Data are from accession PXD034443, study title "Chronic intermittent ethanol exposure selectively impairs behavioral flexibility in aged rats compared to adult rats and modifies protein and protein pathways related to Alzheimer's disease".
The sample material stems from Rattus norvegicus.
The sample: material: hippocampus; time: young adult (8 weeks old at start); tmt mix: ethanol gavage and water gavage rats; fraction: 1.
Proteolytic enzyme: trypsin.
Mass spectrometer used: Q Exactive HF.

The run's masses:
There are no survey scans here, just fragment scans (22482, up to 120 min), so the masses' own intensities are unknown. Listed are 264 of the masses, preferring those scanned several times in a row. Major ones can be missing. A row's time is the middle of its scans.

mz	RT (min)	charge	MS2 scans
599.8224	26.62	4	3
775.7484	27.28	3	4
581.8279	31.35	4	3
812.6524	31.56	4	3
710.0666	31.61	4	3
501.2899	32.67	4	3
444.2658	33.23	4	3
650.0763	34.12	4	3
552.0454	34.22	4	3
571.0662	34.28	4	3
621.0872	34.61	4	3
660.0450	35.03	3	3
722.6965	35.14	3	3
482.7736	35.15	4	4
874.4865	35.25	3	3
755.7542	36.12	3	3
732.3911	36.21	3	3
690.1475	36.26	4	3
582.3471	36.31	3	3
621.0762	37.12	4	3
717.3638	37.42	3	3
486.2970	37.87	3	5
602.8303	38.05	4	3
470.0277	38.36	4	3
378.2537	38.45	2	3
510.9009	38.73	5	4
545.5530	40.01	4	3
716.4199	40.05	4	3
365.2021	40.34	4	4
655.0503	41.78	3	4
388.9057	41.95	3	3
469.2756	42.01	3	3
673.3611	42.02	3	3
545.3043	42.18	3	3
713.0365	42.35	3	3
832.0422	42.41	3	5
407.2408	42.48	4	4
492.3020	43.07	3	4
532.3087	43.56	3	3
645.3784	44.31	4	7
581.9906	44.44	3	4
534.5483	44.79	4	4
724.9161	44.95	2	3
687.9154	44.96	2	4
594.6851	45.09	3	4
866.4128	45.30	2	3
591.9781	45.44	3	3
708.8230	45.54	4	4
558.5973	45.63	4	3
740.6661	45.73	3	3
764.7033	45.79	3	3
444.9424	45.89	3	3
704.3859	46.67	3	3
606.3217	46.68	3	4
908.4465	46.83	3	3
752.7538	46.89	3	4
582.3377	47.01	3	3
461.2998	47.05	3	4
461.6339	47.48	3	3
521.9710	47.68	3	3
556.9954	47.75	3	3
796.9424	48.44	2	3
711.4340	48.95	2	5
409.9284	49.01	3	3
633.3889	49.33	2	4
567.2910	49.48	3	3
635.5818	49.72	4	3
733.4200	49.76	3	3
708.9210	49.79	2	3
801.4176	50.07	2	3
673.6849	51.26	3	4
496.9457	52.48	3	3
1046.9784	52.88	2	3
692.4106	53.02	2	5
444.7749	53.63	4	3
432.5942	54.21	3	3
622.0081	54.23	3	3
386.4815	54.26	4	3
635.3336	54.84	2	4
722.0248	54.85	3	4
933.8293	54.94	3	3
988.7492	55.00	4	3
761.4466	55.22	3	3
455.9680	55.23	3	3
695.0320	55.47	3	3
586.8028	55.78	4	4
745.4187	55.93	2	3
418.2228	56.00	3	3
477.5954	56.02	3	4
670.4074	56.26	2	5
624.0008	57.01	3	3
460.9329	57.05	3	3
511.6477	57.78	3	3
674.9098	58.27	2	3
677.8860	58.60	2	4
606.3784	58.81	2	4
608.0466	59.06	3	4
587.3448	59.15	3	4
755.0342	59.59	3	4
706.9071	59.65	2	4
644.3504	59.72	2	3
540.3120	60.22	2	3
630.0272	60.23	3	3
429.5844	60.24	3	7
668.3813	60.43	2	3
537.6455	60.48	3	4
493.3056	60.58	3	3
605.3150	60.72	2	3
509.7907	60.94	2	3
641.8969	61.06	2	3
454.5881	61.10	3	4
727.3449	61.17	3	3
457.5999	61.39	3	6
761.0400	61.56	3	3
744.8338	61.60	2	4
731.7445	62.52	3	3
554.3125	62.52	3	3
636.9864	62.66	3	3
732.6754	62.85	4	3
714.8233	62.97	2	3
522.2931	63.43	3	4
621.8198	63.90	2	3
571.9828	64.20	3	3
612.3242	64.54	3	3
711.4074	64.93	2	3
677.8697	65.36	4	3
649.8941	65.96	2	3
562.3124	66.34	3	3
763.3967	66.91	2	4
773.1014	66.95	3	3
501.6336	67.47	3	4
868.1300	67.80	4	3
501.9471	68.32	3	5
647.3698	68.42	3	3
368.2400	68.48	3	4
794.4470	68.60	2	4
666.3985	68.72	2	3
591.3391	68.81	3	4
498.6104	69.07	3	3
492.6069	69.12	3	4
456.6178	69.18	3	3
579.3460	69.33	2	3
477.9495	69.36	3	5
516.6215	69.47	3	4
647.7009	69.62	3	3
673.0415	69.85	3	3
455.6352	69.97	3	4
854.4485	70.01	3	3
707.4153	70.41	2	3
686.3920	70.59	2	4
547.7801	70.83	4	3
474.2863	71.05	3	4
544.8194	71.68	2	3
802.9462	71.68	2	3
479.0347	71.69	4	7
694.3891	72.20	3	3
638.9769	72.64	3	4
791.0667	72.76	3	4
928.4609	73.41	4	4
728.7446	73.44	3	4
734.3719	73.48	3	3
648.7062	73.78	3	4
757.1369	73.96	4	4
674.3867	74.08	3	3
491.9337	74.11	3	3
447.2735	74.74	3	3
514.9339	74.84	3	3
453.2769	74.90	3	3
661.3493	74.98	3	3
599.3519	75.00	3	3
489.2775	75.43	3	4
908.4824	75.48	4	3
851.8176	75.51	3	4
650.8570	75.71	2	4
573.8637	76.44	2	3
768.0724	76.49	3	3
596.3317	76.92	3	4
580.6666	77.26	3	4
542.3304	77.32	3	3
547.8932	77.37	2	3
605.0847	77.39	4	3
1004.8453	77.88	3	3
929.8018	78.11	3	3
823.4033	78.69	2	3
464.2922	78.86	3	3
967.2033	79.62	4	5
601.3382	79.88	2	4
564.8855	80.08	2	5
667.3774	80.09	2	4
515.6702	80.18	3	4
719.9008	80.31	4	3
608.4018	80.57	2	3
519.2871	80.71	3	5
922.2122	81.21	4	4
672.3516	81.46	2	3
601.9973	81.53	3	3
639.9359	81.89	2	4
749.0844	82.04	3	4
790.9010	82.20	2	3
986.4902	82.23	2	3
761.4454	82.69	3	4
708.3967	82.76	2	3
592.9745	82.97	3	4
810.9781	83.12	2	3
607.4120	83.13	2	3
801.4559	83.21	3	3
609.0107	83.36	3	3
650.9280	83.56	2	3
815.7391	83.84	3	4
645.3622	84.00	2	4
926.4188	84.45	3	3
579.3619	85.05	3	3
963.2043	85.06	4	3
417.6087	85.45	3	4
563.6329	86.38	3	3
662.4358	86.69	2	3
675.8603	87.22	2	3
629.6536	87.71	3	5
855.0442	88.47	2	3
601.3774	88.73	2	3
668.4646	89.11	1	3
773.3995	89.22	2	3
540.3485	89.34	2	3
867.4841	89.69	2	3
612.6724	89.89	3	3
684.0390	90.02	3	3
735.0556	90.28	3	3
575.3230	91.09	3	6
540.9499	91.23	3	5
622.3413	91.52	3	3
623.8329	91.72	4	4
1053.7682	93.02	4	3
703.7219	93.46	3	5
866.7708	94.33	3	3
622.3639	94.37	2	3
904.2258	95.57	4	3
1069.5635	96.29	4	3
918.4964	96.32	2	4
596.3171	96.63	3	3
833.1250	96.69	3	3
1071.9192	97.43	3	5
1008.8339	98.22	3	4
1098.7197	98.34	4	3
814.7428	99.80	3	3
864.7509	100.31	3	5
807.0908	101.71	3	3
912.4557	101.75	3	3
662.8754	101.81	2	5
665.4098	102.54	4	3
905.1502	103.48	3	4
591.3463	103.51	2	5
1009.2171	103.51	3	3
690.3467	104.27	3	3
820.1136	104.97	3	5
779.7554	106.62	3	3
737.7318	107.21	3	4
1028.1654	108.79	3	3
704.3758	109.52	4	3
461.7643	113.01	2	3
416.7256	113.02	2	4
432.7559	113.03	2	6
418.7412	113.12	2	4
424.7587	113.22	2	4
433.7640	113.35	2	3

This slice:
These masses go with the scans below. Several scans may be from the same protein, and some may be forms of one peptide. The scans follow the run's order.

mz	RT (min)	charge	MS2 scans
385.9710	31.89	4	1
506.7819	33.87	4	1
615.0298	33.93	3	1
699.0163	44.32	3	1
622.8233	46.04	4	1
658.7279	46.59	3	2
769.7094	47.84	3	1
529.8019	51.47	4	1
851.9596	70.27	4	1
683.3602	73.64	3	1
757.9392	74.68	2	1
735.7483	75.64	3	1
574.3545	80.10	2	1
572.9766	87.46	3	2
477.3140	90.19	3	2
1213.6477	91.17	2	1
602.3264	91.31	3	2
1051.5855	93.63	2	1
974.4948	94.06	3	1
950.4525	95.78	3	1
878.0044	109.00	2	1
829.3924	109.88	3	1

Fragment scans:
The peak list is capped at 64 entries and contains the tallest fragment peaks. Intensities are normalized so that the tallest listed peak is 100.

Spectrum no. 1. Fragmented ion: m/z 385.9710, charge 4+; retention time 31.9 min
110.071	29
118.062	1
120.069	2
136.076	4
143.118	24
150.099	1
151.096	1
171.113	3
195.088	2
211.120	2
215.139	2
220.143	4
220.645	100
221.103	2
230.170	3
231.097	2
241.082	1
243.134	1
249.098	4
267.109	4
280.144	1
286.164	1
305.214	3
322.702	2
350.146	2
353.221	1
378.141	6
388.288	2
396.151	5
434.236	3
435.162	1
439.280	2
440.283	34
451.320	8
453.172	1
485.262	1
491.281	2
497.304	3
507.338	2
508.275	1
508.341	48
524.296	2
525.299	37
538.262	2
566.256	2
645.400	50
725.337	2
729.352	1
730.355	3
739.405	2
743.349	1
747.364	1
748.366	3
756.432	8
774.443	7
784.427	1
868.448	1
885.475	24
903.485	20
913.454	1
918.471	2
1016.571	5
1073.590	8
Putative IDs:
* [TMTpro]-YGIEEHGK[TMTpro] (0.99)
Marked peaks:
110.071	29	Imm-H
118.062	1	unknown
120.069	2	unknown
136.076	4	Imm-Y
143.118	24	int(GI-CO)
150.099	1	unknown
151.096	1	unknown
171.113	3	int(GI)
195.088	2	int(HG)
211.120	2	unknown
215.139	2	int(IE-CO)
220.143	4	unknown
220.645	100	unknown
221.103	2	unknown
230.170	3	unknown
231.097	2	unknown
241.082	1	unknown
243.134	1	int(IE)
249.098	4	int(EH-H2O)
267.109	4	int(EH)
280.144	1	unknown
286.164	1	unknown
305.214	3	whole tag
322.702	2	unknown
350.146	2	unknown
353.221	1	unknown
378.141	6	int(EEH-H2O)
388.288	2	unknown
396.151	5	int(EEH)
434.236	3	unknown
435.162	1	unknown
439.280	2	unknown
440.283	34	a1
451.320	8	y1
453.172	1	int(EEHG)
485.262	1	unknown
491.281	2	unknown
497.304	3	a2
507.338	2	unknown
508.275	1	unknown
508.341	48	y2
524.296	2	unknown
525.299	37	b2
538.262	2	unknown
566.256	2	unknown
645.400	50	y3
725.337	2	unknown
729.352	1	unknown
730.355	3	unknown
739.405	2	unknown
743.349	1	unknown
747.364	1	unknown
748.366	3	unknown
756.432	8	y4-H2O
774.443	7	y4
784.427	1	unknown
868.448	1	unknown
885.475	24	y5-H2O
903.485	20	y5
913.454	1	unknown
918.471	2	unknown
1016.571	5	y6
1073.590	8	y7

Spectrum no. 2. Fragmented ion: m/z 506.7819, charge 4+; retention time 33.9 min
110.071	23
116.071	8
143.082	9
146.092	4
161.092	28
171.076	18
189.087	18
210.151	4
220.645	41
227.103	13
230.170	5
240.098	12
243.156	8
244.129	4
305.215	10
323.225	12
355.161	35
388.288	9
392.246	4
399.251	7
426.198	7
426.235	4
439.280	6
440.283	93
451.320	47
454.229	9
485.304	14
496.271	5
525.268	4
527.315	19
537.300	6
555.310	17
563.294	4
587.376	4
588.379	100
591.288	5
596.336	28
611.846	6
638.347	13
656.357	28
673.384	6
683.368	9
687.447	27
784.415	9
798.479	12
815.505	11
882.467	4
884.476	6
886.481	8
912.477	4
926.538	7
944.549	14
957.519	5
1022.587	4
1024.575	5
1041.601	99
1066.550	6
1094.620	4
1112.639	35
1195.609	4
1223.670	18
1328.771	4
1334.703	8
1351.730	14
Putative IDs:
* [TMTpro]-TSYQQAPEQVHK[TMTpro] (0.99)
Marked peaks:
110.071	23	Imm-H
116.071	8	unknown
143.082	9	unknown
146.092	4	unknown
161.092	28	unknown
171.076	18	unknown
189.087	18	unknown
210.151	4	unknown
220.645	41	unknown
227.103	13	int(PE)
230.170	5	unknown
240.098	12	unknown
243.156	8	unknown
244.129	4	unknown
305.215	10	whole tag
323.225	12	unknown
355.161	35	int(PEQ)
388.288	9	unknown
392.246	4	unknown
399.251	7	unknown
426.198	7	int(QAPE)
426.235	4	unknown
439.280	6	unknown
440.283	93	unknown
451.320	47	y1
454.229	9	int(PEQV)
485.304	14	unknown
496.271	5	unknown
525.268	4	unknown
527.315	19	unknown
537.300	6	unknown
555.310	17	unknown
563.294	4	unknown
587.376	4	unknown
588.379	100	y2
591.288	5	int(PEQVH)
596.336	28	unknown
611.846	6	y8-H2O 2+
638.347	13	b3-H2O
656.357	28	b3
673.384	6	unknown
683.368	9	unknown
687.447	27	y3
784.415	9	b4
798.479	12	y4-NH3
815.505	11	y4
882.467	4	unknown
884.476	6	a5
886.481	8	unknown
912.477	4	b5
926.538	7	y5-H2O
944.549	14	y5
957.519	5	unknown
1022.587	4	unknown
1024.575	5	y6-NH3
1041.601	99	y6
1066.550	6	unknown
1094.620	4	y7-H2O
1112.639	35	y7
1195.609	4	unknown
1223.670	18	y8-NH3
1328.771	4	unknown
1334.703	8	unknown
1351.730	14	y9-NH3

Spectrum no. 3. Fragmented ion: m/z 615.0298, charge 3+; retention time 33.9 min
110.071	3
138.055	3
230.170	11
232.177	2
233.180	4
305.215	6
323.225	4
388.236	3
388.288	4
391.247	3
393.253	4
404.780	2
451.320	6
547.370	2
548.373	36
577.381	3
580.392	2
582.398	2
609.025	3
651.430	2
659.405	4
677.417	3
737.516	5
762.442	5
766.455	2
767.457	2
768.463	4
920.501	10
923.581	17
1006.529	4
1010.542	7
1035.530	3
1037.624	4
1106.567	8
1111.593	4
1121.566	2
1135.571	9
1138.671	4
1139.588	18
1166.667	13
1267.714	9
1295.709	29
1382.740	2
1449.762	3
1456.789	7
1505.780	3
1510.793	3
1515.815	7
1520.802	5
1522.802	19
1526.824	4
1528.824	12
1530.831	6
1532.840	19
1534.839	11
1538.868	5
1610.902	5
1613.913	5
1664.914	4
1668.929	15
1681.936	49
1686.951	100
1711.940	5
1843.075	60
Putative IDs:
* [TMTpro]-K[TMTpro]ADNEEPK[TMTpro] (0.99)
Marked peaks:
110.071	3	unknown
138.055	3	unknown
230.170	11	unknown
232.177	2	unknown
233.180	4	unknown
305.215	6	whole tag
323.225	4	unknown
388.236	3	unknown
388.288	4	unknown
391.247	3	unknown
393.253	4	unknown
404.780	2	b2 2+
451.320	6	y1
547.370	2	unknown
548.373	36	y2
577.381	3	unknown
580.392	2	unknown
582.398	2	unknown
609.025	3	precursor-H2O 3+
651.430	2	unknown
659.405	4	y3-H2O
677.417	3	y3
737.516	5	b1
762.442	5	unknown
766.455	2	unknown
767.457	2	unknown
768.463	4	unknown
920.501	10	y5
923.581	17	b3
1006.529	4	unknown
1010.542	7	unknown
1035.530	3	y6
1037.624	4	b4
1106.567	8	y7
1111.593	4	unknown
1121.566	2	unknown
1135.571	9	unknown
1138.671	4	a5
1139.588	18	unknown
1166.667	13	b5
1267.714	9	a6
1295.709	29	b6
1382.740	2	unknown
1449.762	3	unknown
1456.789	7	unknown
1505.780	3	unknown
1510.793	3	unknown
1515.815	7	unknown
1520.802	5	unknown
1522.802	19	unknown
1526.824	4	unknown
1528.824	12	unknown
1530.831	6	unknown
1532.840	19	unknown
1534.839	11	unknown
1538.868	5	unknown
1610.902	5	unknown
1613.913	5	unknown
1664.914	4	unknown
1668.929	15	unknown
1681.936	49	unknown
1686.951	100	unknown
1711.940	5	unknown
1843.075	60	precursor

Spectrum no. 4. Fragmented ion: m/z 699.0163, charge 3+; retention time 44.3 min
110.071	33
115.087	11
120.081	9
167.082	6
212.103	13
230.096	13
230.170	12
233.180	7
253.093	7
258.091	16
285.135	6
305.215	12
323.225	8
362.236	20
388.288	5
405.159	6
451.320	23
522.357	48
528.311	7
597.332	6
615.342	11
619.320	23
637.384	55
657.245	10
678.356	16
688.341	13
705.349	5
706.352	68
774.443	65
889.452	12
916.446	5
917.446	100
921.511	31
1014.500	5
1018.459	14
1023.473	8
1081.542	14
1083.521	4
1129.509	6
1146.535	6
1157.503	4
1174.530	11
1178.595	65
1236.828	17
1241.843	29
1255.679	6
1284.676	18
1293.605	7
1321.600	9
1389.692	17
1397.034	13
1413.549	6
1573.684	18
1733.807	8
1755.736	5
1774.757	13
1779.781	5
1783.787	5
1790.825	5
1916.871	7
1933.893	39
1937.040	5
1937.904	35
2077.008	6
Putative IDs:
* [TMTpro]-GPC[Carbamidomethyl]SPNPC[Carbamidomethyl]FHDAK[TMTpro] (0.99)
Marked peaks:
110.071	33	Imm-H
115.087	11	unknown
120.081	9	Imm-F
167.082	6	unknown
212.103	13	int(PN)
230.096	13	int(PC[Carbamidomethyl]-CO)
230.170	12	unknown
233.180	7	unknown
253.093	7	int(HD)
258.091	16	int(PC[Carbamidomethyl])
285.135	6	int(FH)
305.215	12	whole tag
323.225	8	unknown
362.236	20	b1
388.288	5	unknown
405.159	6	int(PC[Carbamidomethyl]F)
451.320	23	y1
522.357	48	y2
528.311	7	unknown
597.332	6	unknown
615.342	11	unknown
619.320	23	b3
637.384	55	y3
657.245	10	int(PC[Carbamidomethyl]FHD)
678.356	16	a4
688.341	13	b4-H2O
705.349	5	unknown
706.352	68	b4
774.443	65	y4
889.452	12	a6
916.446	5	unknown
917.446	100	b6
921.511	31	y5
1014.500	5	b7
1018.459	14	unknown
1023.473	8	unknown
1081.542	14	y6
1083.521	4	unknown
1129.509	6	unknown
1146.535	6	a8
1157.503	4	b8-NH3
1174.530	11	b8
1178.595	65	y7
1236.828	17	unknown
1241.843	29	unknown
1255.679	6	unknown
1284.676	18	unknown
1293.605	7	a9
1321.600	9	b9
1389.692	17	y9
1397.034	13	unknown
1413.549	6	unknown
1573.684	18	b11
1733.807	8	y12
1755.736	5	unknown
1774.757	13	unknown
1779.781	5	unknown
1783.787	5	unknown
1790.825	5	unknown
1916.871	7	unknown
1933.893	39	unknown
1937.040	5	unknown
1937.904	35	unknown
2077.008	6	unknown

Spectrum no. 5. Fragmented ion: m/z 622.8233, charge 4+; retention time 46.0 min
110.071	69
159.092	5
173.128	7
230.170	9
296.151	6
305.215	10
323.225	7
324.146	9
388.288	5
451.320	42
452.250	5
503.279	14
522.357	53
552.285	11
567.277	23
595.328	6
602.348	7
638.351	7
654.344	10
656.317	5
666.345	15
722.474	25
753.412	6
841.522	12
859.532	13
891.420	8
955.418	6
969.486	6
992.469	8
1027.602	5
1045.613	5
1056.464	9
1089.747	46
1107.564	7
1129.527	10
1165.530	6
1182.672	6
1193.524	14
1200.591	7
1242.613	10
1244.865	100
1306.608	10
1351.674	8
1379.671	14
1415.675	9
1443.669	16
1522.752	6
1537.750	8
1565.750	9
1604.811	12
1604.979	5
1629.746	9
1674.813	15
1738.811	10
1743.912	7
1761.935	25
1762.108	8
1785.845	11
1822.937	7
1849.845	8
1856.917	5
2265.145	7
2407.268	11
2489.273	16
Putative IDs:
* [TMTpro]-M[Oxidation]DVC[Carbamidomethyl]ETHLHWHTVAK[TMTpro] (0.99)
Marked peaks:
110.071	69	Imm-H
159.092	5	Imm-W
173.128	7	unknown
230.170	9	unknown
296.151	6	int(HW-CO)
305.215	10	whole tag
323.225	7	unknown
324.146	9	int(HW)
388.288	5	unknown
451.320	42	y1
452.250	5	b1
503.279	14	b2-CH4SO
522.357	53	y2
552.285	11	unknown
567.277	23	b2
595.328	6	unknown
602.348	7	b3-CH4SO
638.351	7	a3
654.344	10	unknown
656.317	5	b13 3+
666.345	15	b3
722.474	25	y4
753.412	6	unknown
841.522	12	y5-H2O
859.532	13	y5
891.420	8	b5-CH4SO
955.418	6	b5
969.486	6	unknown
992.469	8	b6-CH4SO
1027.602	5	y6-H2O
1045.613	5	y6
1056.464	9	b6
1089.747	46	unknown
1107.564	7	unknown
1129.527	10	b7-CH4SO
1165.530	6	a7
1182.672	6	y7
1193.524	14	b7
1200.591	7	unknown
1242.613	10	b8-CH4SO
1244.865	100	unknown
1306.608	10	b8
1351.674	8	unknown
1379.671	14	b9-CH4SO
1415.675	9	a9
1443.669	16	b9
1522.752	6	unknown
1537.750	8	unknown
1565.750	9	b10-CH4SO
1604.811	12	unknown
1604.979	5	unknown
1629.746	9	b10
1674.813	15	unknown
1738.811	10	unknown
1743.912	7	unknown
1761.935	25	unknown
1762.108	8	unknown
1785.845	11	unknown
1822.937	7	y12
1849.845	8	b12-H2O
1856.917	5	unknown
2265.145	7	unknown
2407.268	11	unknown
2489.273	16	unknown

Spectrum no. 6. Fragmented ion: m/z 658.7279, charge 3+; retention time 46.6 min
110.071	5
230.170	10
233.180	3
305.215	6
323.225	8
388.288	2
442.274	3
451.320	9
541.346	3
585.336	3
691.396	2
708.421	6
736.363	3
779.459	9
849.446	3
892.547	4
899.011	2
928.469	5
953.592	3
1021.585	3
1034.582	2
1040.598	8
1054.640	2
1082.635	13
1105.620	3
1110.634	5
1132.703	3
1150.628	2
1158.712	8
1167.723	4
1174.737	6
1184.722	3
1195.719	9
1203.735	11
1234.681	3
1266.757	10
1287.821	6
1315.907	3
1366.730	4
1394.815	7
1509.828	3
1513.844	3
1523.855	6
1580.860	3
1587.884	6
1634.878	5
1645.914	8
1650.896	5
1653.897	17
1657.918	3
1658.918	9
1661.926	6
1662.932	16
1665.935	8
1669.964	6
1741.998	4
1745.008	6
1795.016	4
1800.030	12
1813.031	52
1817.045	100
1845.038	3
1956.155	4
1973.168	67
Putative IDs:
* [TMTpro]-SK[TMTpro]EELAQEK[TMTpro] (0.99)
Marked peaks:
110.071	5	unknown
230.170	10	unknown
233.180	3	unknown
305.215	6	whole tag
323.225	8	unknown
388.288	2	unknown
442.274	3	unknown
451.320	9	y1
541.346	3	unknown
585.336	3	unknown
691.396	2	y3-NH3
708.421	6	y3
736.363	3	unknown
779.459	9	y4
849.446	3	unknown
892.547	4	y5
899.011	2	unknown
928.469	5	unknown
953.592	3	b3
1021.585	3	y6
1034.582	2	unknown
1040.598	8	unknown
1054.640	2	a4
1082.635	13	b4
1105.620	3	unknown
1110.634	5	unknown
1132.703	3	unknown
1150.628	2	y7
1158.712	8	unknown
1167.723	4	a5
1174.737	6	unknown
1184.722	3	unknown
1195.719	9	b5
1203.735	11	unknown
1234.681	3	unknown
1266.757	10	b6
1287.821	6	unknown
1315.907	3	unknown
1366.730	4	unknown
1394.815	7	b7
1509.828	3	unknown
1513.844	3	unknown
1523.855	6	b8
1580.860	3	unknown
1587.884	6	unknown
1634.878	5	unknown
1645.914	8	unknown
1650.896	5	unknown
1653.897	17	unknown
1657.918	3	unknown
1658.918	9	unknown
1661.926	6	unknown
1662.932	16	unknown
1665.935	8	unknown
1669.964	6	unknown
1741.998	4	unknown
1745.008	6	unknown
1795.016	4	unknown
1800.030	12	unknown
1813.031	52	unknown
1817.045	100	unknown
1845.038	3	unknown
1956.155	4	unknown
1973.168	67	unknown

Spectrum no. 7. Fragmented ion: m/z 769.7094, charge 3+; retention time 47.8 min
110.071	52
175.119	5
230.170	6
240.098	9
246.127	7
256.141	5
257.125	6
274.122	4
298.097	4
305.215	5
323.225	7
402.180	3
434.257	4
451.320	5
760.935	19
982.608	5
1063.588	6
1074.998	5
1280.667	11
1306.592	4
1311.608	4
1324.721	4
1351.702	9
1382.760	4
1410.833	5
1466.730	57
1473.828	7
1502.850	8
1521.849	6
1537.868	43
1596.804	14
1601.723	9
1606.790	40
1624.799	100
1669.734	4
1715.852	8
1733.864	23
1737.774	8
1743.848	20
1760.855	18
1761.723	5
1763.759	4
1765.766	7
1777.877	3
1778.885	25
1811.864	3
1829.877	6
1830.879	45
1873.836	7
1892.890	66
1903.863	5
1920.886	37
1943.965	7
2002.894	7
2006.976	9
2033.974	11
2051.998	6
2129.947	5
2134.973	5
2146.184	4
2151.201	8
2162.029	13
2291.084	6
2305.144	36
Putative IDs: unknown

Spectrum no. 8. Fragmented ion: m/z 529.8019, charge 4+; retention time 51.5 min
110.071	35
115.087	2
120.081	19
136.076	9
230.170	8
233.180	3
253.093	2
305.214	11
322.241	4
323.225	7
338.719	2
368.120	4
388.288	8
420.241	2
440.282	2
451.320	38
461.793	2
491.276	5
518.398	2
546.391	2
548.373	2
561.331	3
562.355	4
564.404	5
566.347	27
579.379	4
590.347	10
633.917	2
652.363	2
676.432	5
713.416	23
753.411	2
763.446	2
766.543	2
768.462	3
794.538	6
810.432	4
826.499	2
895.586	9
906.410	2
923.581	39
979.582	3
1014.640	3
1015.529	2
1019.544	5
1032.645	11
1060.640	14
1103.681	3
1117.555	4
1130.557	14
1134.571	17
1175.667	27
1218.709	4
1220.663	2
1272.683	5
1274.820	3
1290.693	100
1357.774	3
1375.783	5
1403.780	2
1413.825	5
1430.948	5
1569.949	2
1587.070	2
Putative IDs:
* [TMTpro]-GK[TMTpro]EHDDIFDK[TMTpro] (0.99)
Marked peaks:
110.071	35	Imm-H
115.087	2	unknown
120.081	19	Imm-F
136.076	9	unknown
230.170	8	unknown
233.180	3	unknown
253.093	2	int(HD)
305.214	11	whole tag
322.241	4	unknown
323.225	7	unknown
338.719	2	unknown
368.120	4	int(HDD)
388.288	8	unknown
420.241	2	unknown
440.282	2	unknown
451.320	38	y1
461.793	2	unknown
491.276	5	unknown
518.398	2	unknown
546.391	2	unknown
548.373	2	unknown
561.331	3	unknown
562.355	4	int(K[TMTpro]E)
564.404	5	unknown
566.347	27	y2
579.379	4	unknown
590.347	10	unknown
633.917	2	unknown
652.363	2	unknown
676.432	5	unknown
713.416	23	y3
753.411	2	unknown
763.446	2	unknown
766.543	2	a2
768.462	3	unknown
794.538	6	b2
810.432	4	unknown
826.499	2	y4
895.586	9	a3
906.410	2	unknown
923.581	39	b3
979.582	3	unknown
1014.640	3	unknown
1015.529	2	unknown
1019.544	5	unknown
1032.645	11	a4
1060.640	14	b4
1103.681	3	unknown
1117.555	4	unknown
1130.557	14	unknown
1134.571	17	unknown
1175.667	27	b5
1218.709	4	unknown
1220.663	2	unknown
1272.683	5	b6-H2O
1274.820	3	unknown
1290.693	100	b6
1357.774	3	unknown
1375.783	5	a7
1403.780	2	b7
1413.825	5	unknown
1430.948	5	unknown
1569.949	2	unknown
1587.070	2	unknown

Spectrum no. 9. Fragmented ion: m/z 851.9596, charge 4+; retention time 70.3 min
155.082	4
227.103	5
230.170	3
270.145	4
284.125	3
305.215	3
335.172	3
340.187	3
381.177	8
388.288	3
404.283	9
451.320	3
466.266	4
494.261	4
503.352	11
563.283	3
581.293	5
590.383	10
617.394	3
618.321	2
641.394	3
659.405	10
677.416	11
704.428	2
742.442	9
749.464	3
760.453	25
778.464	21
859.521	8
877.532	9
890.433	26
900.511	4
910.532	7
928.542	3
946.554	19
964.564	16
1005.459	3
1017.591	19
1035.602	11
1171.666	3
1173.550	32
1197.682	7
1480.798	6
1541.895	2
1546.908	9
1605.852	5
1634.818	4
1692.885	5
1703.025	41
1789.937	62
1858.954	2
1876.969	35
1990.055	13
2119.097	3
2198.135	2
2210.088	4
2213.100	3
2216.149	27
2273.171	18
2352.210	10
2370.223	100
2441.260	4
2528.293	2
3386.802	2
Putative IDs:
* [TMTpro]-VVSSTVSAPGPELSPSK[TMTpro]PADGSQGGELSR (0.99)
Marked peaks:
155.082	4	int(PG)
227.103	5	int(PE)
230.170	3	unknown
270.145	4	unknown
284.125	3	int(GPE)
305.215	3	whole tag
335.172	3	unknown
340.187	3	int(PEL)
381.177	8	int(PGPE)
388.288	3	unknown
404.283	9	b1
451.320	3	unknown
466.266	4	unknown
494.261	4	int(PGPEL)
503.352	11	b2
563.283	3	unknown
581.293	5	int(PGPELS)
590.383	10	b3
617.394	3	int(PSK[TMTpro])
618.321	2	y6
641.394	3	unknown
659.405	10	b4-H2O
677.416	11	b4
704.428	2	int(SPSK[TMTpro])
742.442	9	unknown
749.464	3	unknown
760.453	25	b5-H2O
778.464	21	b5
859.521	8	b6-H2O
877.532	9	b6
890.433	26	y9
900.511	4	int(PSK[TMTpro]PAD)
910.532	7	unknown
928.542	3	unknown
946.554	19	b7-H2O
964.564	16	b7
1005.459	3	y10
1017.591	19	b8-H2O
1035.602	11	b8
1171.666	3	b10-H2O
1173.550	32	y12
1197.682	7	unknown
1480.798	6	unknown
1541.895	2	unknown
1546.908	9	unknown
1605.852	5	y13
1634.818	4	unknown
1692.885	5	y14
1703.025	41	unknown
1789.937	62	y15
1858.954	2	y16-H2O
1876.969	35	y16
1990.055	13	y17
2119.097	3	y18
2198.135	2	y19-H2O
2210.088	4	unknown
2213.100	3	unknown
2216.149	27	y19
2273.171	18	y20
2352.210	10	y21-H2O
2370.223	100	y21
2441.260	4	y22
2528.293	2	y23
3386.802	2	unknown

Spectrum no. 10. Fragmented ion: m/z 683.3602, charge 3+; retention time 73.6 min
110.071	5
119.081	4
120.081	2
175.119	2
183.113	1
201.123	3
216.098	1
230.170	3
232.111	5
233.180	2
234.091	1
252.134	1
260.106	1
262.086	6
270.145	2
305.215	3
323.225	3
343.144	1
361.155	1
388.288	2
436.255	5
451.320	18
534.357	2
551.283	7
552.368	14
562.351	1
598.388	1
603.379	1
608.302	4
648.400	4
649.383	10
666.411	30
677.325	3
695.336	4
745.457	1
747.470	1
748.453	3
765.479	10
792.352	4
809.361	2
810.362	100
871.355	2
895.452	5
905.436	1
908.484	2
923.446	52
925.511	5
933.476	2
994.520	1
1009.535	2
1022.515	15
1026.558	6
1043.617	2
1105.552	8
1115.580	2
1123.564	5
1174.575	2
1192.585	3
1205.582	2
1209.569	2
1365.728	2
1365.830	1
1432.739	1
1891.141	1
Putative IDs:
* [TMTpro]-MDGSDIVTC[Carbamidomethyl]VNTK[TMTpro] (0.99)
Marked peaks:
110.071	5	unknown
119.081	4	unknown
120.081	2	unknown
175.119	2	unknown
183.113	1	int(VT-H2O)
201.123	3	int(VT)
216.098	1	int(NT)
230.170	3	unknown
232.111	5	int(C[Carbamidomethyl]V-CO)
233.180	2	unknown
234.091	1	int(TC[Carbamidomethyl]-CO)
252.134	1	unknown
260.106	1	int(C[Carbamidomethyl]V)
262.086	6	int(TC[Carbamidomethyl])
270.145	2	unknown
305.215	3	whole tag
323.225	3	unknown
343.144	1	int(VTC[Carbamidomethyl]-H2O)
361.155	1	int(VTC[Carbamidomethyl])
388.288	2	unknown
436.255	5	b1
451.320	18	y1
534.357	2	y2-H2O
551.283	7	b2
552.368	14	y2
562.351	1	unknown
598.388	1	unknown
603.379	1	unknown
608.302	4	b3
648.400	4	y3-H2O
649.383	10	y3-NH3
666.411	30	y3
677.325	3	b4-H2O
695.336	4	b4
745.457	1	unknown
747.470	1	y4-H2O
748.453	3	y4-NH3
765.479	10	y4
792.352	4	b5-H2O
809.361	2	unknown
810.362	100	b5
871.355	2	unknown
895.452	5	a6
905.436	1	b6-H2O
908.484	2	y5-NH3
923.446	52	b6
925.511	5	y5
933.476	2	unknown
994.520	1	a7
1009.535	2	y6-NH3
1022.515	15	b7
1026.558	6	y6
1043.617	2	unknown
1105.552	8	b8-H2O
1115.580	2	unknown
1123.564	5	b8
1174.575	2	unknown
1192.585	3	unknown
1205.582	2	unknown
1209.569	2	unknown
1365.728	2	unknown
1365.830	1	unknown
1432.739	1	unknown
1891.141	1	unknown

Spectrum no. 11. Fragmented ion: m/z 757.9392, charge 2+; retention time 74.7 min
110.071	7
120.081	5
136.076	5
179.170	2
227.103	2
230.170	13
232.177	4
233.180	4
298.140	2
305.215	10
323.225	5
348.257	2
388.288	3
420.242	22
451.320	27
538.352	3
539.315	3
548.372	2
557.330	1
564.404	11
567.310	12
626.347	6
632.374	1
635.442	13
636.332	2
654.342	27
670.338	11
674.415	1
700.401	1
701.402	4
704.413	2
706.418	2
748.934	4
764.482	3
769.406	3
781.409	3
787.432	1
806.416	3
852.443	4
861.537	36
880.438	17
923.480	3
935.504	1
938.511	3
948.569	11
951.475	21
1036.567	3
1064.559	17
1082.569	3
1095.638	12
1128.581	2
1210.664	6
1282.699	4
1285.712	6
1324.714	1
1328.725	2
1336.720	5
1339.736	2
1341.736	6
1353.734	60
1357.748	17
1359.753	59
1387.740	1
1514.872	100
Putative IDs:
* [TMTpro]-DFSPEALK[TMTpro] (0.99)
Marked peaks:
110.071	7	unknown
120.081	5	Imm-F
136.076	5	unknown
179.170	2	unknown
227.103	2	unknown
230.170	13	unknown
232.177	4	unknown
233.180	4	unknown
298.140	2	int(PEA)
305.215	10	whole tag
323.225	5	unknown
348.257	2	unknown
388.288	3	unknown
420.242	22	b1
451.320	27	y1
538.352	3	unknown
539.315	3	a2
548.372	2	unknown
557.330	1	unknown
564.404	11	y2
567.310	12	b2
626.347	6	a3
632.374	1	unknown
635.442	13	y3
636.332	2	b3-H2O
654.342	27	b3
670.338	11	unknown
674.415	1	unknown
700.401	1	unknown
701.402	4	unknown
704.413	2	unknown
706.418	2	unknown
748.934	4	precursor-H2O 2+
764.482	3	y4
769.406	3	unknown
781.409	3	unknown
787.432	1	unknown
806.416	3	unknown
852.443	4	a5
861.537	36	y5
880.438	17	b5
923.480	3	a6
935.504	1	unknown
938.511	3	unknown
948.569	11	y6
951.475	21	b6
1036.567	3	a7
1064.559	17	b7
1082.569	3	unknown
1095.638	12	y7
1128.581	2	unknown
1210.664	6	unknown
1282.699	4	unknown
1285.712	6	unknown
1324.714	1	unknown
1328.725	2	unknown
1336.720	5	unknown
1339.736	2	unknown
1341.736	6	unknown
1353.734	60	unknown
1357.748	17	unknown
1359.753	59	unknown
1387.740	1	unknown
1514.872	100	precursor

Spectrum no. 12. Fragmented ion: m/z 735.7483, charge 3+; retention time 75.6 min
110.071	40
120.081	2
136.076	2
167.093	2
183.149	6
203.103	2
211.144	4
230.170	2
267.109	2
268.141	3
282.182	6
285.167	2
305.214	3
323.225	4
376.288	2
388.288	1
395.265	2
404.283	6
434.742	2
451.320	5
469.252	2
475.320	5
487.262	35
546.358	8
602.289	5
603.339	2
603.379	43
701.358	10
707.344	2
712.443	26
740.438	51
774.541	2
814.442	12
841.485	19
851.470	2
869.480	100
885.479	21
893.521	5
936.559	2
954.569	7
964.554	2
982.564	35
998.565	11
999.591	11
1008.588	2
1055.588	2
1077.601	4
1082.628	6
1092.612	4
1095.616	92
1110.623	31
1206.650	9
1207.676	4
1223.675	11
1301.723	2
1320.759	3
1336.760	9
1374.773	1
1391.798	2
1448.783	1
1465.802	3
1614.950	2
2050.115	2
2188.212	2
Putative IDs:
* [TMTpro]-VAAGHELQPLAIVDQRPS (0.99)
Marked peaks:
110.071	40	Imm-H
120.081	2	unknown
136.076	2	unknown
167.093	2	unknown
183.149	6	int(PL-CO)
203.103	2	y2
211.144	4	int(PL)
230.170	2	unknown
267.109	2	int(HE)
268.141	3	unknown
282.182	6	int(PLA)
285.167	2	int(QR)
305.214	3	whole tag
323.225	4	unknown
376.288	2	a1
388.288	1	unknown
395.265	2	int(PLAI)
404.283	6	b1
434.742	2	unknown
451.320	5	unknown
469.252	2	y4-H2O
475.320	5	b2
487.262	35	y4
546.358	8	b3
602.289	5	y5
603.339	2	y11-H2O 2+
603.379	43	b4
701.358	10	y6
707.344	2	unknown
712.443	26	a5
740.438	51	b5
774.541	2	unknown
814.442	12	y7
841.485	19	a6
851.470	2	b6-H2O
869.480	100	b6
885.479	21	y8
893.521	5	unknown
936.559	2	unknown
954.569	7	a7
964.554	2	b7-H2O
982.564	35	b7
998.565	11	y9
999.591	11	unknown
1008.588	2	unknown
1055.588	2	unknown
1077.601	4	y10-H2O
1082.628	6	a8
1092.612	4	b8-H2O
1095.616	92	y10
1110.623	31	b8
1206.650	9	y11-NH3
1207.676	4	b9
1223.675	11	y11
1301.723	2	unknown
1320.759	3	b10
1336.760	9	y12
1374.773	1	b11-NH3
1391.798	2	b11
1448.783	1	y13-NH3
1465.802	3	y13
1614.950	2	unknown
2050.115	2	unknown
2188.212	2	unknown

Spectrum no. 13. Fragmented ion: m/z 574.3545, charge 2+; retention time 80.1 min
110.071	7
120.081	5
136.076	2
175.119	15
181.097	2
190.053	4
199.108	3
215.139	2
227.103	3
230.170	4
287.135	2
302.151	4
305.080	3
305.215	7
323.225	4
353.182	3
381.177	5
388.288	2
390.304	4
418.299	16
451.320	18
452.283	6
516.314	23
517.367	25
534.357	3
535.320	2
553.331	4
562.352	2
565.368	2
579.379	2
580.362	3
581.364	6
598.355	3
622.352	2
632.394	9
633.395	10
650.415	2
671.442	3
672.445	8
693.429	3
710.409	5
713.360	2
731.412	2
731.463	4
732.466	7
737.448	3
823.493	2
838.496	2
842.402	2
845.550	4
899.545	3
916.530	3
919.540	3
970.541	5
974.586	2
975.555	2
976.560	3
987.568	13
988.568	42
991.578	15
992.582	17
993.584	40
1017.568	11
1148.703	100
Putative IDs:
* [TMTpro]-LVDVLER (0.90)
Marked peaks:
110.071	7	unknown
120.081	5	unknown
136.076	2	unknown
175.119	15	y1
181.097	2	unknown
190.053	4	unknown
199.108	3	unknown
215.139	2	unknown
227.103	3	unknown
230.170	4	unknown
287.135	2	y2-NH3
302.151	4	unknown
305.080	3	unknown
305.215	7	whole tag
323.225	4	unknown
353.182	3	unknown
381.177	5	unknown
388.288	2	unknown
390.304	4	a1
418.299	16	b1
451.320	18	unknown
452.283	6	unknown
516.314	23	y4
517.367	25	b2
534.357	3	unknown
535.320	2	unknown
553.331	4	unknown
562.352	2	unknown
565.368	2	unknown
579.379	2	unknown
580.362	3	unknown
581.364	6	unknown
598.355	3	unknown
622.352	2	unknown
632.394	9	b3
633.395	10	unknown
650.415	2	unknown
671.442	3	unknown
672.445	8	unknown
693.429	3	unknown
710.409	5	unknown
713.360	2	unknown
731.412	2	unknown
731.463	4	b4
732.466	7	unknown
737.448	3	unknown
823.493	2	unknown
838.496	2	unknown
842.402	2	unknown
845.550	4	unknown
899.545	3	unknown
916.530	3	unknown
919.540	3	unknown
970.541	5	unknown
974.586	2	unknown
975.555	2	unknown
976.560	3	unknown
987.568	13	unknown
988.568	42	unknown
991.578	15	unknown
992.582	17	unknown
993.584	40	unknown
1017.568	11	unknown
1148.703	100	unknown

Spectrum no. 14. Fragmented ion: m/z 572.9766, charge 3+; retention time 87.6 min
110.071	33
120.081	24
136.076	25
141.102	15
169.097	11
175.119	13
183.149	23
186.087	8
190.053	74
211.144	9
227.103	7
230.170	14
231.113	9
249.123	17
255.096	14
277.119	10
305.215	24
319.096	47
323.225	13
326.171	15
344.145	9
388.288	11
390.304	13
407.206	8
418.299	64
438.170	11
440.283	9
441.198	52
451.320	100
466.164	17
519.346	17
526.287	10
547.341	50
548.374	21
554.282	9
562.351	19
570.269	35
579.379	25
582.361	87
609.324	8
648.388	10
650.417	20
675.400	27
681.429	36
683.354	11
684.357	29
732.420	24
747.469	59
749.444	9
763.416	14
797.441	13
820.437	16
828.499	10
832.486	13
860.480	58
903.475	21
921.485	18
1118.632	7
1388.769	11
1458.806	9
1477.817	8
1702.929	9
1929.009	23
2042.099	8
Putative IDs:
* [TMTpro]-ITEDGTLLYTMR (0.99)
Marked peaks:
110.071	33	unknown
120.081	24	unknown
136.076	25	Imm-Y
141.102	15	unknown
169.097	11	unknown
175.119	13	y1
183.149	23	unknown
186.087	8	unknown
190.053	74	unknown
211.144	9	unknown
227.103	7	unknown
230.170	14	unknown
231.113	9	unknown
249.123	17	unknown
255.096	14	unknown
277.119	10	unknown
305.215	24	whole tag
319.096	47	unknown
323.225	13	unknown
326.171	15	unknown
344.145	9	unknown
388.288	11	unknown
390.304	13	a1
407.206	8	y3
418.299	64	b1
438.170	11	unknown
440.283	9	unknown
441.198	52	unknown
451.320	100	unknown
466.164	17	unknown
519.346	17	b2
526.287	10	unknown
547.341	50	unknown
548.374	21	unknown
554.282	9	unknown
562.351	19	unknown
570.269	35	y4
579.379	25	unknown
582.361	87	unknown
609.324	8	unknown
648.388	10	b3
650.417	20	unknown
675.400	27	unknown
681.429	36	unknown
683.354	11	y5
684.357	29	unknown
732.420	24	unknown
747.469	59	unknown
749.444	9	unknown
763.416	14	b4
797.441	13	unknown
820.437	16	b5
828.499	10	unknown
832.486	13	unknown
860.480	58	unknown
903.475	21	b6-H2O
921.485	18	b6
1118.632	7	unknown
1388.769	11	unknown
1458.806	9	unknown
1477.817	8	unknown
1702.929	9	unknown
1929.009	23	unknown
2042.099	8	unknown

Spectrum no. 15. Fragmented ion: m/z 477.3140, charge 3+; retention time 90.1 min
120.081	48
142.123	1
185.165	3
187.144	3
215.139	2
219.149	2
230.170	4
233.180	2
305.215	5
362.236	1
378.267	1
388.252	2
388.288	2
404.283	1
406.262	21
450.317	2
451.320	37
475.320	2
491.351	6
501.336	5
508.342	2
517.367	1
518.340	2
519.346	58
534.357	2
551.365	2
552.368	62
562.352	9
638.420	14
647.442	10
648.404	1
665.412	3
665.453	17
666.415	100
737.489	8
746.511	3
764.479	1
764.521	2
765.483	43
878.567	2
Putative IDs:
* [TMTpro]-TIFVLTK[TMTpro] (0.99)
Marked peaks:
120.081	48	Imm-F
142.123	1	unknown
185.165	3	unknown
187.144	3	int(LT-CO)
215.139	2	int(LT)
219.149	2	unknown
230.170	4	unknown
233.180	2	unknown
305.215	5	whole tag
362.236	1	unknown
378.267	1	a1
388.252	2	unknown
388.288	2	unknown
404.283	1	unknown
406.262	21	b1
450.317	2	unknown
451.320	37	y1
475.320	2	unknown
491.351	6	a2
501.336	5	b2-H2O
508.342	2	unknown
517.367	1	unknown
518.340	2	unknown
519.346	58	b2
534.357	2	y2-H2O
551.365	2	unknown
552.368	62	y2
562.352	9	unknown
638.420	14	a3
647.442	10	y3-H2O
648.404	1	b3-H2O
665.412	3	unknown
665.453	17	y3
666.415	100	b3
737.489	8	a4
746.511	3	y4-H2O
764.479	1	unknown
764.521	2	y4
765.483	43	b4
878.567	2	b5

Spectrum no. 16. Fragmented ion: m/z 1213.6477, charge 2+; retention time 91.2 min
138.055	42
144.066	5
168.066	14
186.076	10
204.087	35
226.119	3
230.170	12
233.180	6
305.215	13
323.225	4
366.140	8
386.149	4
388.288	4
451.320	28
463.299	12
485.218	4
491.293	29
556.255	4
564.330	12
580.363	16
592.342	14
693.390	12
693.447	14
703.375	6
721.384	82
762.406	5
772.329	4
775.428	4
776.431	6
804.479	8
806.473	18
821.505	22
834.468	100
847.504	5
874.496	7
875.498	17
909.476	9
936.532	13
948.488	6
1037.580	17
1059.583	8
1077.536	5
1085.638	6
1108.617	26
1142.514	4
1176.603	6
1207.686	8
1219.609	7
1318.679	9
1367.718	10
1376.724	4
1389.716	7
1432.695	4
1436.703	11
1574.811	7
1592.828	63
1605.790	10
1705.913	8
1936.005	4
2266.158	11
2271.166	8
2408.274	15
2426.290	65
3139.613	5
Putative IDs:
* [TMTpro]-WTELPQC[Carbamidomethyl]VATDQLEK[TMTpro] (0.99)
Marked peaks:
138.055	42	unknown
144.066	5	unknown
168.066	14	unknown
186.076	10	unknown
204.087	35	unknown
226.119	3	int(PQ)
230.170	12	unknown
233.180	6	unknown
305.215	13	whole tag
323.225	4	unknown
366.140	8	unknown
386.149	4	int(PQC[Carbamidomethyl])
388.288	4	unknown
451.320	28	y1
463.299	12	a1
485.218	4	int(PQC[Carbamidomethyl]V)
491.293	29	b1
556.255	4	int(PQC[Carbamidomethyl]VA)
564.330	12	unknown
580.363	16	y2
592.342	14	b2
693.390	12	a3
693.447	14	y3
703.375	6	b3-H2O
721.384	82	b3
762.406	5	unknown
772.329	4	unknown
775.428	4	unknown
776.431	6	unknown
804.479	8	y4-NH3
806.473	18	a4
821.505	22	y4
834.468	100	b4
847.504	5	unknown
874.496	7	unknown
875.498	17	unknown
909.476	9	y13-NH3 2+
936.532	13	y5
948.488	6	unknown
1037.580	17	y6
1059.583	8	b6
1077.536	5	unknown
1085.638	6	unknown
1108.617	26	y7
1142.514	4	unknown
1176.603	6	unknown
1207.686	8	y8
1219.609	7	b7
1318.679	9	b8
1367.718	10	y9
1376.724	4	unknown
1389.716	7	b9
1432.695	4	unknown
1436.703	11	unknown
1574.811	7	y11-H2O
1592.828	63	y11
1605.790	10	b11
1705.913	8	y12
1936.005	4	y14
2266.158	11	unknown
2271.166	8	unknown
2408.274	15	unknown
2426.290	65	precursor
3139.613	5	unknown

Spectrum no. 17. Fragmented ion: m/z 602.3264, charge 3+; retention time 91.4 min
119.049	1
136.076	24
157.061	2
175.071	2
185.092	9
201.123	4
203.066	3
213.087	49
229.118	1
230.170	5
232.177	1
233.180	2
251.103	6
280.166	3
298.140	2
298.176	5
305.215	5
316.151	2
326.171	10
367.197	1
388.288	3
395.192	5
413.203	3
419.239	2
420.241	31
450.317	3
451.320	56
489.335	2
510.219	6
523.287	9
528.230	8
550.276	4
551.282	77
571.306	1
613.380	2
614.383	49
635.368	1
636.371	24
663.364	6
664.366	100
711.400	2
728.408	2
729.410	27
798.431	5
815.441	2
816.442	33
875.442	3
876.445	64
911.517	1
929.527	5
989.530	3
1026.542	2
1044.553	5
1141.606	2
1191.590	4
Putative IDs:
* [TMTpro]-DMIPDLSDYK[TMTpro] (0.99)
Marked peaks:
119.049	1	unknown
136.076	24	Imm-Y
157.061	2	unknown
175.071	2	int(SD-CO)
185.092	9	int(PD-CO)
201.123	4	int(LS)
203.066	3	int(SD)
213.087	49	int(PD)
229.118	1	int(DL)
230.170	5	unknown
232.177	1	unknown
233.180	2	unknown
251.103	6	unknown
280.166	3	unknown
298.140	2	int(DLS-H2O)
298.176	5	unknown
305.215	5	whole tag
316.151	2	int(DLS)
326.171	10	int(IPD)
367.197	1	unknown
388.288	3	unknown
395.192	5	unknown
413.203	3	int(PDLS)
419.239	2	unknown
420.241	31	b1
450.317	3	unknown
451.320	56	y1
489.335	2	unknown
510.219	6	unknown
523.287	9	a2
528.230	8	int(PDLSD)
550.276	4	unknown
551.282	77	b2
571.306	1	y7 2+
613.380	2	unknown
614.383	49	y2
635.368	1	unknown
636.371	24	a3
663.364	6	unknown
664.366	100	b3
711.400	2	y3-H2O
728.408	2	unknown
729.410	27	y3
798.431	5	y4-H2O
815.441	2	unknown
816.442	33	y4
875.442	3	unknown
876.445	64	b5
911.517	1	y5-H2O
929.527	5	y5
989.530	3	b6
1026.542	2	y6-H2O
1044.553	5	y6
1141.606	2	y7
1191.590	4	b8

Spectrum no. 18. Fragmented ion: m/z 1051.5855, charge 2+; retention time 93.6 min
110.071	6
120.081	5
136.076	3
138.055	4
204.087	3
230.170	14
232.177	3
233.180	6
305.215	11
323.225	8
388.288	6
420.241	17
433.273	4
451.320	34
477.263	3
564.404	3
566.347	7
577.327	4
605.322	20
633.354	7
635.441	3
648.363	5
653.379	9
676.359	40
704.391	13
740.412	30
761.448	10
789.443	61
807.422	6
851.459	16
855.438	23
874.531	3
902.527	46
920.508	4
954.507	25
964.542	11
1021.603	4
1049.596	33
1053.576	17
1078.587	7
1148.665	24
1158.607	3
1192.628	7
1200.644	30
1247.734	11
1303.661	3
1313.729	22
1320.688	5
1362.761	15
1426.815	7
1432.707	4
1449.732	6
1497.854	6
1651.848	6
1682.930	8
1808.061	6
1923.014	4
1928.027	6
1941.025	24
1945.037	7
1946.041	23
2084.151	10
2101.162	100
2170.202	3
Putative IDs:
* [TMTpro]-DGQAIIFVVDSSDK[TMTpro] (0.99)
Marked peaks:
110.071	6	unknown
120.081	5	Imm-F
136.076	3	unknown
138.055	4	unknown
204.087	3	unknown
230.170	14	unknown
232.177	3	unknown
233.180	6	unknown
305.215	11	whole tag
323.225	8	unknown
388.288	6	unknown
420.241	17	b1
433.273	4	unknown
451.320	34	y1
477.263	3	b2
564.404	3	unknown
566.347	7	y2
577.327	4	a3
605.322	20	b3
633.354	7	unknown
635.441	3	unknown
648.363	5	y9-H2O 2+
653.379	9	y3
676.359	40	b4
704.391	13	unknown
740.412	30	y4
761.448	10	a5
789.443	61	b5
807.422	6	unknown
851.459	16	unknown
855.438	23	y5
874.531	3	a6
902.527	46	b6
920.508	4	unknown
954.507	25	y6
964.542	11	unknown
1021.603	4	a7
1049.596	33	b7
1053.576	17	y7
1078.587	7	unknown
1148.665	24	b8
1158.607	3	unknown
1192.628	7	unknown
1200.644	30	y8
1247.734	11	b9
1303.661	3	unknown
1313.729	22	y9
1320.688	5	unknown
1362.761	15	b10
1426.815	7	y10
1432.707	4	unknown
1449.732	6	unknown
1497.854	6	y11
1651.848	6	b13
1682.930	8	y13
1808.061	6	unknown
1923.014	4	unknown
1928.027	6	unknown
1941.025	24	unknown
1945.037	7	unknown
1946.041	23	unknown
2084.151	10	unknown
2101.162	100	unknown
2170.202	3	unknown

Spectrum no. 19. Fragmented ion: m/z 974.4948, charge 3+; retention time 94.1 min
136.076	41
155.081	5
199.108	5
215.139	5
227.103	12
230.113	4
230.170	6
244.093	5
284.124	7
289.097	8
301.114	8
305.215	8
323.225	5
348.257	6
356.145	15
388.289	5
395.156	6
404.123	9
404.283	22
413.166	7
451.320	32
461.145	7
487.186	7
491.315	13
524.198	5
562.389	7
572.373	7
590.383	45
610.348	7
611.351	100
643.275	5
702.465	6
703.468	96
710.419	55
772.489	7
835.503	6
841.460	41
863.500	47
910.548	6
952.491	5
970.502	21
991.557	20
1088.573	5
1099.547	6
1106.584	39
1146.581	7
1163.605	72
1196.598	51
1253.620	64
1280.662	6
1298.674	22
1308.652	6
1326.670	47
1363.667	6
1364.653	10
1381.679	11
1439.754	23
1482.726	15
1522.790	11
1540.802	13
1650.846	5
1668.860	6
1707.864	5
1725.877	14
Putative IDs:
* [TMTpro]-VSVLC[Carbamidomethyl]QDGYLTQGPEEMVC[Carbamidomethyl]K[TMTpro] (0.99)
Marked peaks:
136.076	41	Imm-Y
155.081	5	int(GP)
199.108	5	int(PE-CO)
215.139	5	int(LT)
227.103	12	int(PE)
230.113	4	int(TQ)
230.170	6	unknown
244.093	5	int(QD)
284.124	7	int(GPE)
289.097	8	int(C[Carbamidomethyl]Q)
301.114	8	int(QDG)
305.215	8	whole tag
323.225	5	unknown
348.257	6	unknown
356.145	15	int(PEE)
388.289	5	unknown
395.156	6	unknown
404.123	9	int(C[Carbamidomethyl]QD)
404.283	22	b1
413.166	7	int(GPEE)
451.320	32	y1
461.145	7	int(C[Carbamidomethyl]QDG)
487.186	7	int(PEEM)
491.315	13	b2
524.198	5	unknown
562.389	7	a3
572.373	7	b3-H2O
590.383	45	b3
610.348	7	unknown
611.351	100	y2
643.275	5	unknown
702.465	6	unknown
703.468	96	b4
710.419	55	y3
772.489	7	unknown
835.503	6	a5
841.460	41	y4
863.500	47	b5
910.548	6	unknown
952.491	5	y5-H2O
970.502	21	y5
991.557	20	b6
1088.573	5	b7-H2O
1099.547	6	y6
1106.584	39	b7
1146.581	7	b8-NH3
1163.605	72	b8
1196.598	51	y7
1253.620	64	y8
1280.662	6	unknown
1298.674	22	a9
1308.652	6	b9-H2O
1326.670	47	b9
1363.667	6	y9-H2O
1364.653	10	y9-NH3
1381.679	11	y9
1439.754	23	b10
1482.726	15	y10
1522.790	11	b11-H2O
1540.802	13	b11
1650.846	5	b12-H2O
1668.860	6	b12
1707.864	5	b13-H2O
1725.877	14	b13

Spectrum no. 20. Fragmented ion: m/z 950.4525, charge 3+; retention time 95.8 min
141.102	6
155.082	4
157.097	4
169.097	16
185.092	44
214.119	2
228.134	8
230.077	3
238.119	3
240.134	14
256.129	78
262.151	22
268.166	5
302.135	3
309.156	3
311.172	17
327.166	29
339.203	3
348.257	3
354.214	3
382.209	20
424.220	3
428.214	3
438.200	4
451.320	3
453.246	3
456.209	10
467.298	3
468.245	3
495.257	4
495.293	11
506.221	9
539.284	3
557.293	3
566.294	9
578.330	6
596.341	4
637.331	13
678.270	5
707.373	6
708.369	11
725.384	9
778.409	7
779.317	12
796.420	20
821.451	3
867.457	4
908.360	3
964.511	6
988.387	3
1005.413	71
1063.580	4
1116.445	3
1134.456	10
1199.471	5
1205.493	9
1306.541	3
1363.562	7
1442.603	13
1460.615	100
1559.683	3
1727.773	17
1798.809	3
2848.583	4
Putative IDs:
* [Acetyl]-AAAAPAAAALTEAPAVPGTAEPETGDEDSR (0.99)
Marked peaks:
141.102	6	int(AP-CO)
155.082	4	int(PG)
157.097	4	a2
169.097	16	int(AP)
185.092	44	b2
214.119	2	int(AAA)
228.134	8	a3
230.077	3	unknown
238.119	3	b3-H2O
240.134	14	int(AAP)
256.129	78	b3
262.151	22	y2
268.166	5	int(PAV)
302.135	3	int(TEA)
309.156	3	b4-H2O
311.172	17	int(AAAP)
327.166	29	b4
339.203	3	int(APAV)
348.257	3	unknown
354.214	3	unknown
382.209	20	int(PAAAA)
424.220	3	b5
428.214	3	unknown
438.200	4	unknown
451.320	3	unknown
453.246	3	unknown
456.209	10	int(PGTAE)
467.298	3	unknown
468.245	3	unknown
495.257	4	b6
495.293	11	int(PAAAAL)
506.221	9	y4
539.284	3	unknown
557.293	3	unknown
566.294	9	b7
578.330	6	unknown
596.341	4	unknown
637.331	13	b8
678.270	5	y6
707.373	6	unknown
708.369	11	b9
725.384	9	unknown
778.409	7	unknown
779.317	12	y7
796.420	20	unknown
821.451	3	b10
867.457	4	unknown
908.360	3	y8
964.511	6	unknown
988.387	3	y9-NH3
1005.413	71	y9
1063.580	4	unknown
1116.445	3	y10-H2O
1134.456	10	y10
1199.471	5	unknown
1205.493	9	y11
1306.541	3	y12
1363.562	7	y13
1442.603	13	y14-H2O
1460.615	100	y14
1559.683	3	y15
1727.773	17	y17
1798.809	3	y18
2848.583	4	unknown

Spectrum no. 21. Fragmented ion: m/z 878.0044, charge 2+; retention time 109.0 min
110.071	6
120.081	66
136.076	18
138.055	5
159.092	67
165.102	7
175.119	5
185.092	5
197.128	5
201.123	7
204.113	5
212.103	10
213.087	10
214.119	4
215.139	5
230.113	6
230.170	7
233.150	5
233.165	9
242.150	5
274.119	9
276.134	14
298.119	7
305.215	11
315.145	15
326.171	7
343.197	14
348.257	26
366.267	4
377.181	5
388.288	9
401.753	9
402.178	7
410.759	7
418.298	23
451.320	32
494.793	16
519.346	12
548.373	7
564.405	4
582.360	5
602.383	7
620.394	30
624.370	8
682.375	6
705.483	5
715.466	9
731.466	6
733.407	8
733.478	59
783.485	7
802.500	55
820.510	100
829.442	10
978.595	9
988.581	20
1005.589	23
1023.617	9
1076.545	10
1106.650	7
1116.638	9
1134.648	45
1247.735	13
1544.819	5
Putative IDs:
* [TMTpro]-LTTLSWQLFQTL (0.99)
Marked peaks:
110.071	6	unknown
120.081	66	Imm-F
136.076	18	unknown
138.055	5	unknown
159.092	67	Imm-W
165.102	7	unknown
175.119	5	unknown
185.092	5	unknown
197.128	5	unknown
201.123	7	int(LS)
204.113	5	unknown
212.103	10	int(QT-H2O)
213.087	10	unknown
214.119	4	unknown
215.139	5	y2-H2O
230.113	6	int(QT)
230.170	7	unknown
233.150	5	y2
233.165	9	unknown
242.150	5	int(QL)
274.119	9	int(SW)
276.134	14	int(FQ)
298.119	7	unknown
305.215	11	whole tag
315.145	15	int(WQ)
326.171	7	unknown
343.197	14	y3-H2O
348.257	26	unknown
366.267	4	unknown
377.181	5	int(FQT)
388.288	9	unknown
401.753	9	unknown
402.178	7	int(SWQ)
410.759	7	unknown
418.298	23	b1
451.320	32	unknown
494.793	16	unknown
519.346	12	b2
548.373	7	unknown
564.405	4	unknown
582.360	5	unknown
602.383	7	b3-H2O
620.394	30	b3
624.370	8	unknown
682.375	6	unknown
705.483	5	a4
715.466	9	b4-H2O
731.466	6	unknown
733.407	8	unknown
733.478	59	b4
783.485	7	unknown
802.500	55	b5-H2O
820.510	100	b5
829.442	10	unknown
978.595	9	unknown
988.581	20	b6-H2O
1005.589	23	unknown
1023.617	9	unknown
1076.545	10	unknown
1106.650	7	a7
1116.638	9	b7-H2O
1134.648	45	b7
1247.735	13	b8
1544.819	5	unknown

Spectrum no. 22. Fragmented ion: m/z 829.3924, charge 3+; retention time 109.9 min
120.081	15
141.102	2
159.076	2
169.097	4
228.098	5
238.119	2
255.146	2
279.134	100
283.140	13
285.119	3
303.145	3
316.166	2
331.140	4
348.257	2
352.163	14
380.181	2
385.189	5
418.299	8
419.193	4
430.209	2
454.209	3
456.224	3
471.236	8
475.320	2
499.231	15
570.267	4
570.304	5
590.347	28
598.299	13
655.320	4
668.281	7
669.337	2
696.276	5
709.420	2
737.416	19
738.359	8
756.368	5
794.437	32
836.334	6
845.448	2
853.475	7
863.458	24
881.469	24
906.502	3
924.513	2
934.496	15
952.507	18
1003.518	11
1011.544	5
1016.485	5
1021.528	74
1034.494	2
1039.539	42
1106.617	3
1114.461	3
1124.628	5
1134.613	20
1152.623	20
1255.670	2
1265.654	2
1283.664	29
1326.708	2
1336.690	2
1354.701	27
Putative IDs: unknown

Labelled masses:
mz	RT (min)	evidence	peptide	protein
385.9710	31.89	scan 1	[TMTpro]-YGIEEHGK[TMTpro]	Gja1
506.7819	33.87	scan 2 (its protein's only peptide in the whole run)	[TMTpro]-TSYQQAPEQVHK[TMTpro]	Chpt1 (rests on one peptide)
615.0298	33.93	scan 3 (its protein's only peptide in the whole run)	[TMTpro]-K[TMTpro]ADNEEPK[TMTpro]	Nup153 (rests on one peptide)
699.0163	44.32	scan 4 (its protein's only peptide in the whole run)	[TMTpro]-GPC[Carbamidomethyl]SPNPC[Carbamidomethyl]FHDAK[TMTpro]	Mfge8 (rests on one peptide)
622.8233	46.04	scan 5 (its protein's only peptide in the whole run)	[TMTpro]-M[Oxidation]DVC[Carbamidomethyl]ETHLHWHTVAK[TMTpro]	App (rests on one peptide)
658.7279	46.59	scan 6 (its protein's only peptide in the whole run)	[TMTpro]-SK[TMTpro]EELAQEK[TMTpro]	Brd3 (rests on one peptide)
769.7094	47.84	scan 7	unassigned	-
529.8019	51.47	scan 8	[TMTpro]-GK[TMTpro]EHDDIFDK[TMTpro]	Opa1
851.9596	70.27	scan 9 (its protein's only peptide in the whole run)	[TMTpro]-VVSSTVSAPGPELSPSK[TMTpro]PADGSQGGELSR	Sec16a (rests on one peptide)
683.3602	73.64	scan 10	[TMTpro]-MDGSDIVTC[Carbamidomethyl]VNTK[TMTpro]	Cfh
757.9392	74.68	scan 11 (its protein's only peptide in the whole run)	[TMTpro]-DFSPEALK[TMTpro]	Eif3h (rests on one peptide)
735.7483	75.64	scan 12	[TMTpro]-VAAGHELQPLAIVDQRPS	Gja1
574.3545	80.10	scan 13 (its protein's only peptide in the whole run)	[TMTpro]-LVDVLER	B4galnt1 (rests on one peptide)
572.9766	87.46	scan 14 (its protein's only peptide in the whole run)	[TMTpro]-ITEDGTLLYTMR	Gabra1 (rests on one peptide)
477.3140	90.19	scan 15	[TMTpro]-TIFVLTK[TMTpro]	Opa1
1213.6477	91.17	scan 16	[TMTpro]-WTELPQC[Carbamidomethyl]VATDQLEK[TMTpro]	Cfh
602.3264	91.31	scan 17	[TMTpro]-DMIPDLSDYK[TMTpro]	Opa1
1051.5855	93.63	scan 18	[TMTpro]-DGQAIIFVVDSSDK[TMTpro]	Arl6
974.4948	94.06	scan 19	[TMTpro]-VSVLC[Carbamidomethyl]QDGYLTQGPEEMVC[Carbamidomethyl]K[TMTpro]	Cfh
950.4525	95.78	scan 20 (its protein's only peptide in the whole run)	[Acetyl]-AAAAPAAAALTEAPAVPGTAEPETGDEDSR	Rasa2 (rests on one peptide)
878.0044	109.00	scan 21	[TMTpro]-LTTLSWQLFQTL	Ntrk3
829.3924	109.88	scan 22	unassigned	-

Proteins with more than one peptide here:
- Scans 1 and 12: 2 peptides of Gap junction alpha-1 protein (Gja1, P08050). These scans cover residues 137-144 and 347-364 of its 382 residues.
- Scans 8, 15 and 17: 3 peptides of Dynamin-like GTPase OPA1, mitochondrial (Opa1, Q2TA68). These scans cover residues 124-133, 462-468 and 690-699 of its 960 residues.
- Scans 10, 16 and 19: 3 peptides of Complement factor H (Cfh, Q91YB6). These scans cover residues 737-751, 834-853 and 1030-1042 of its 1236 residues.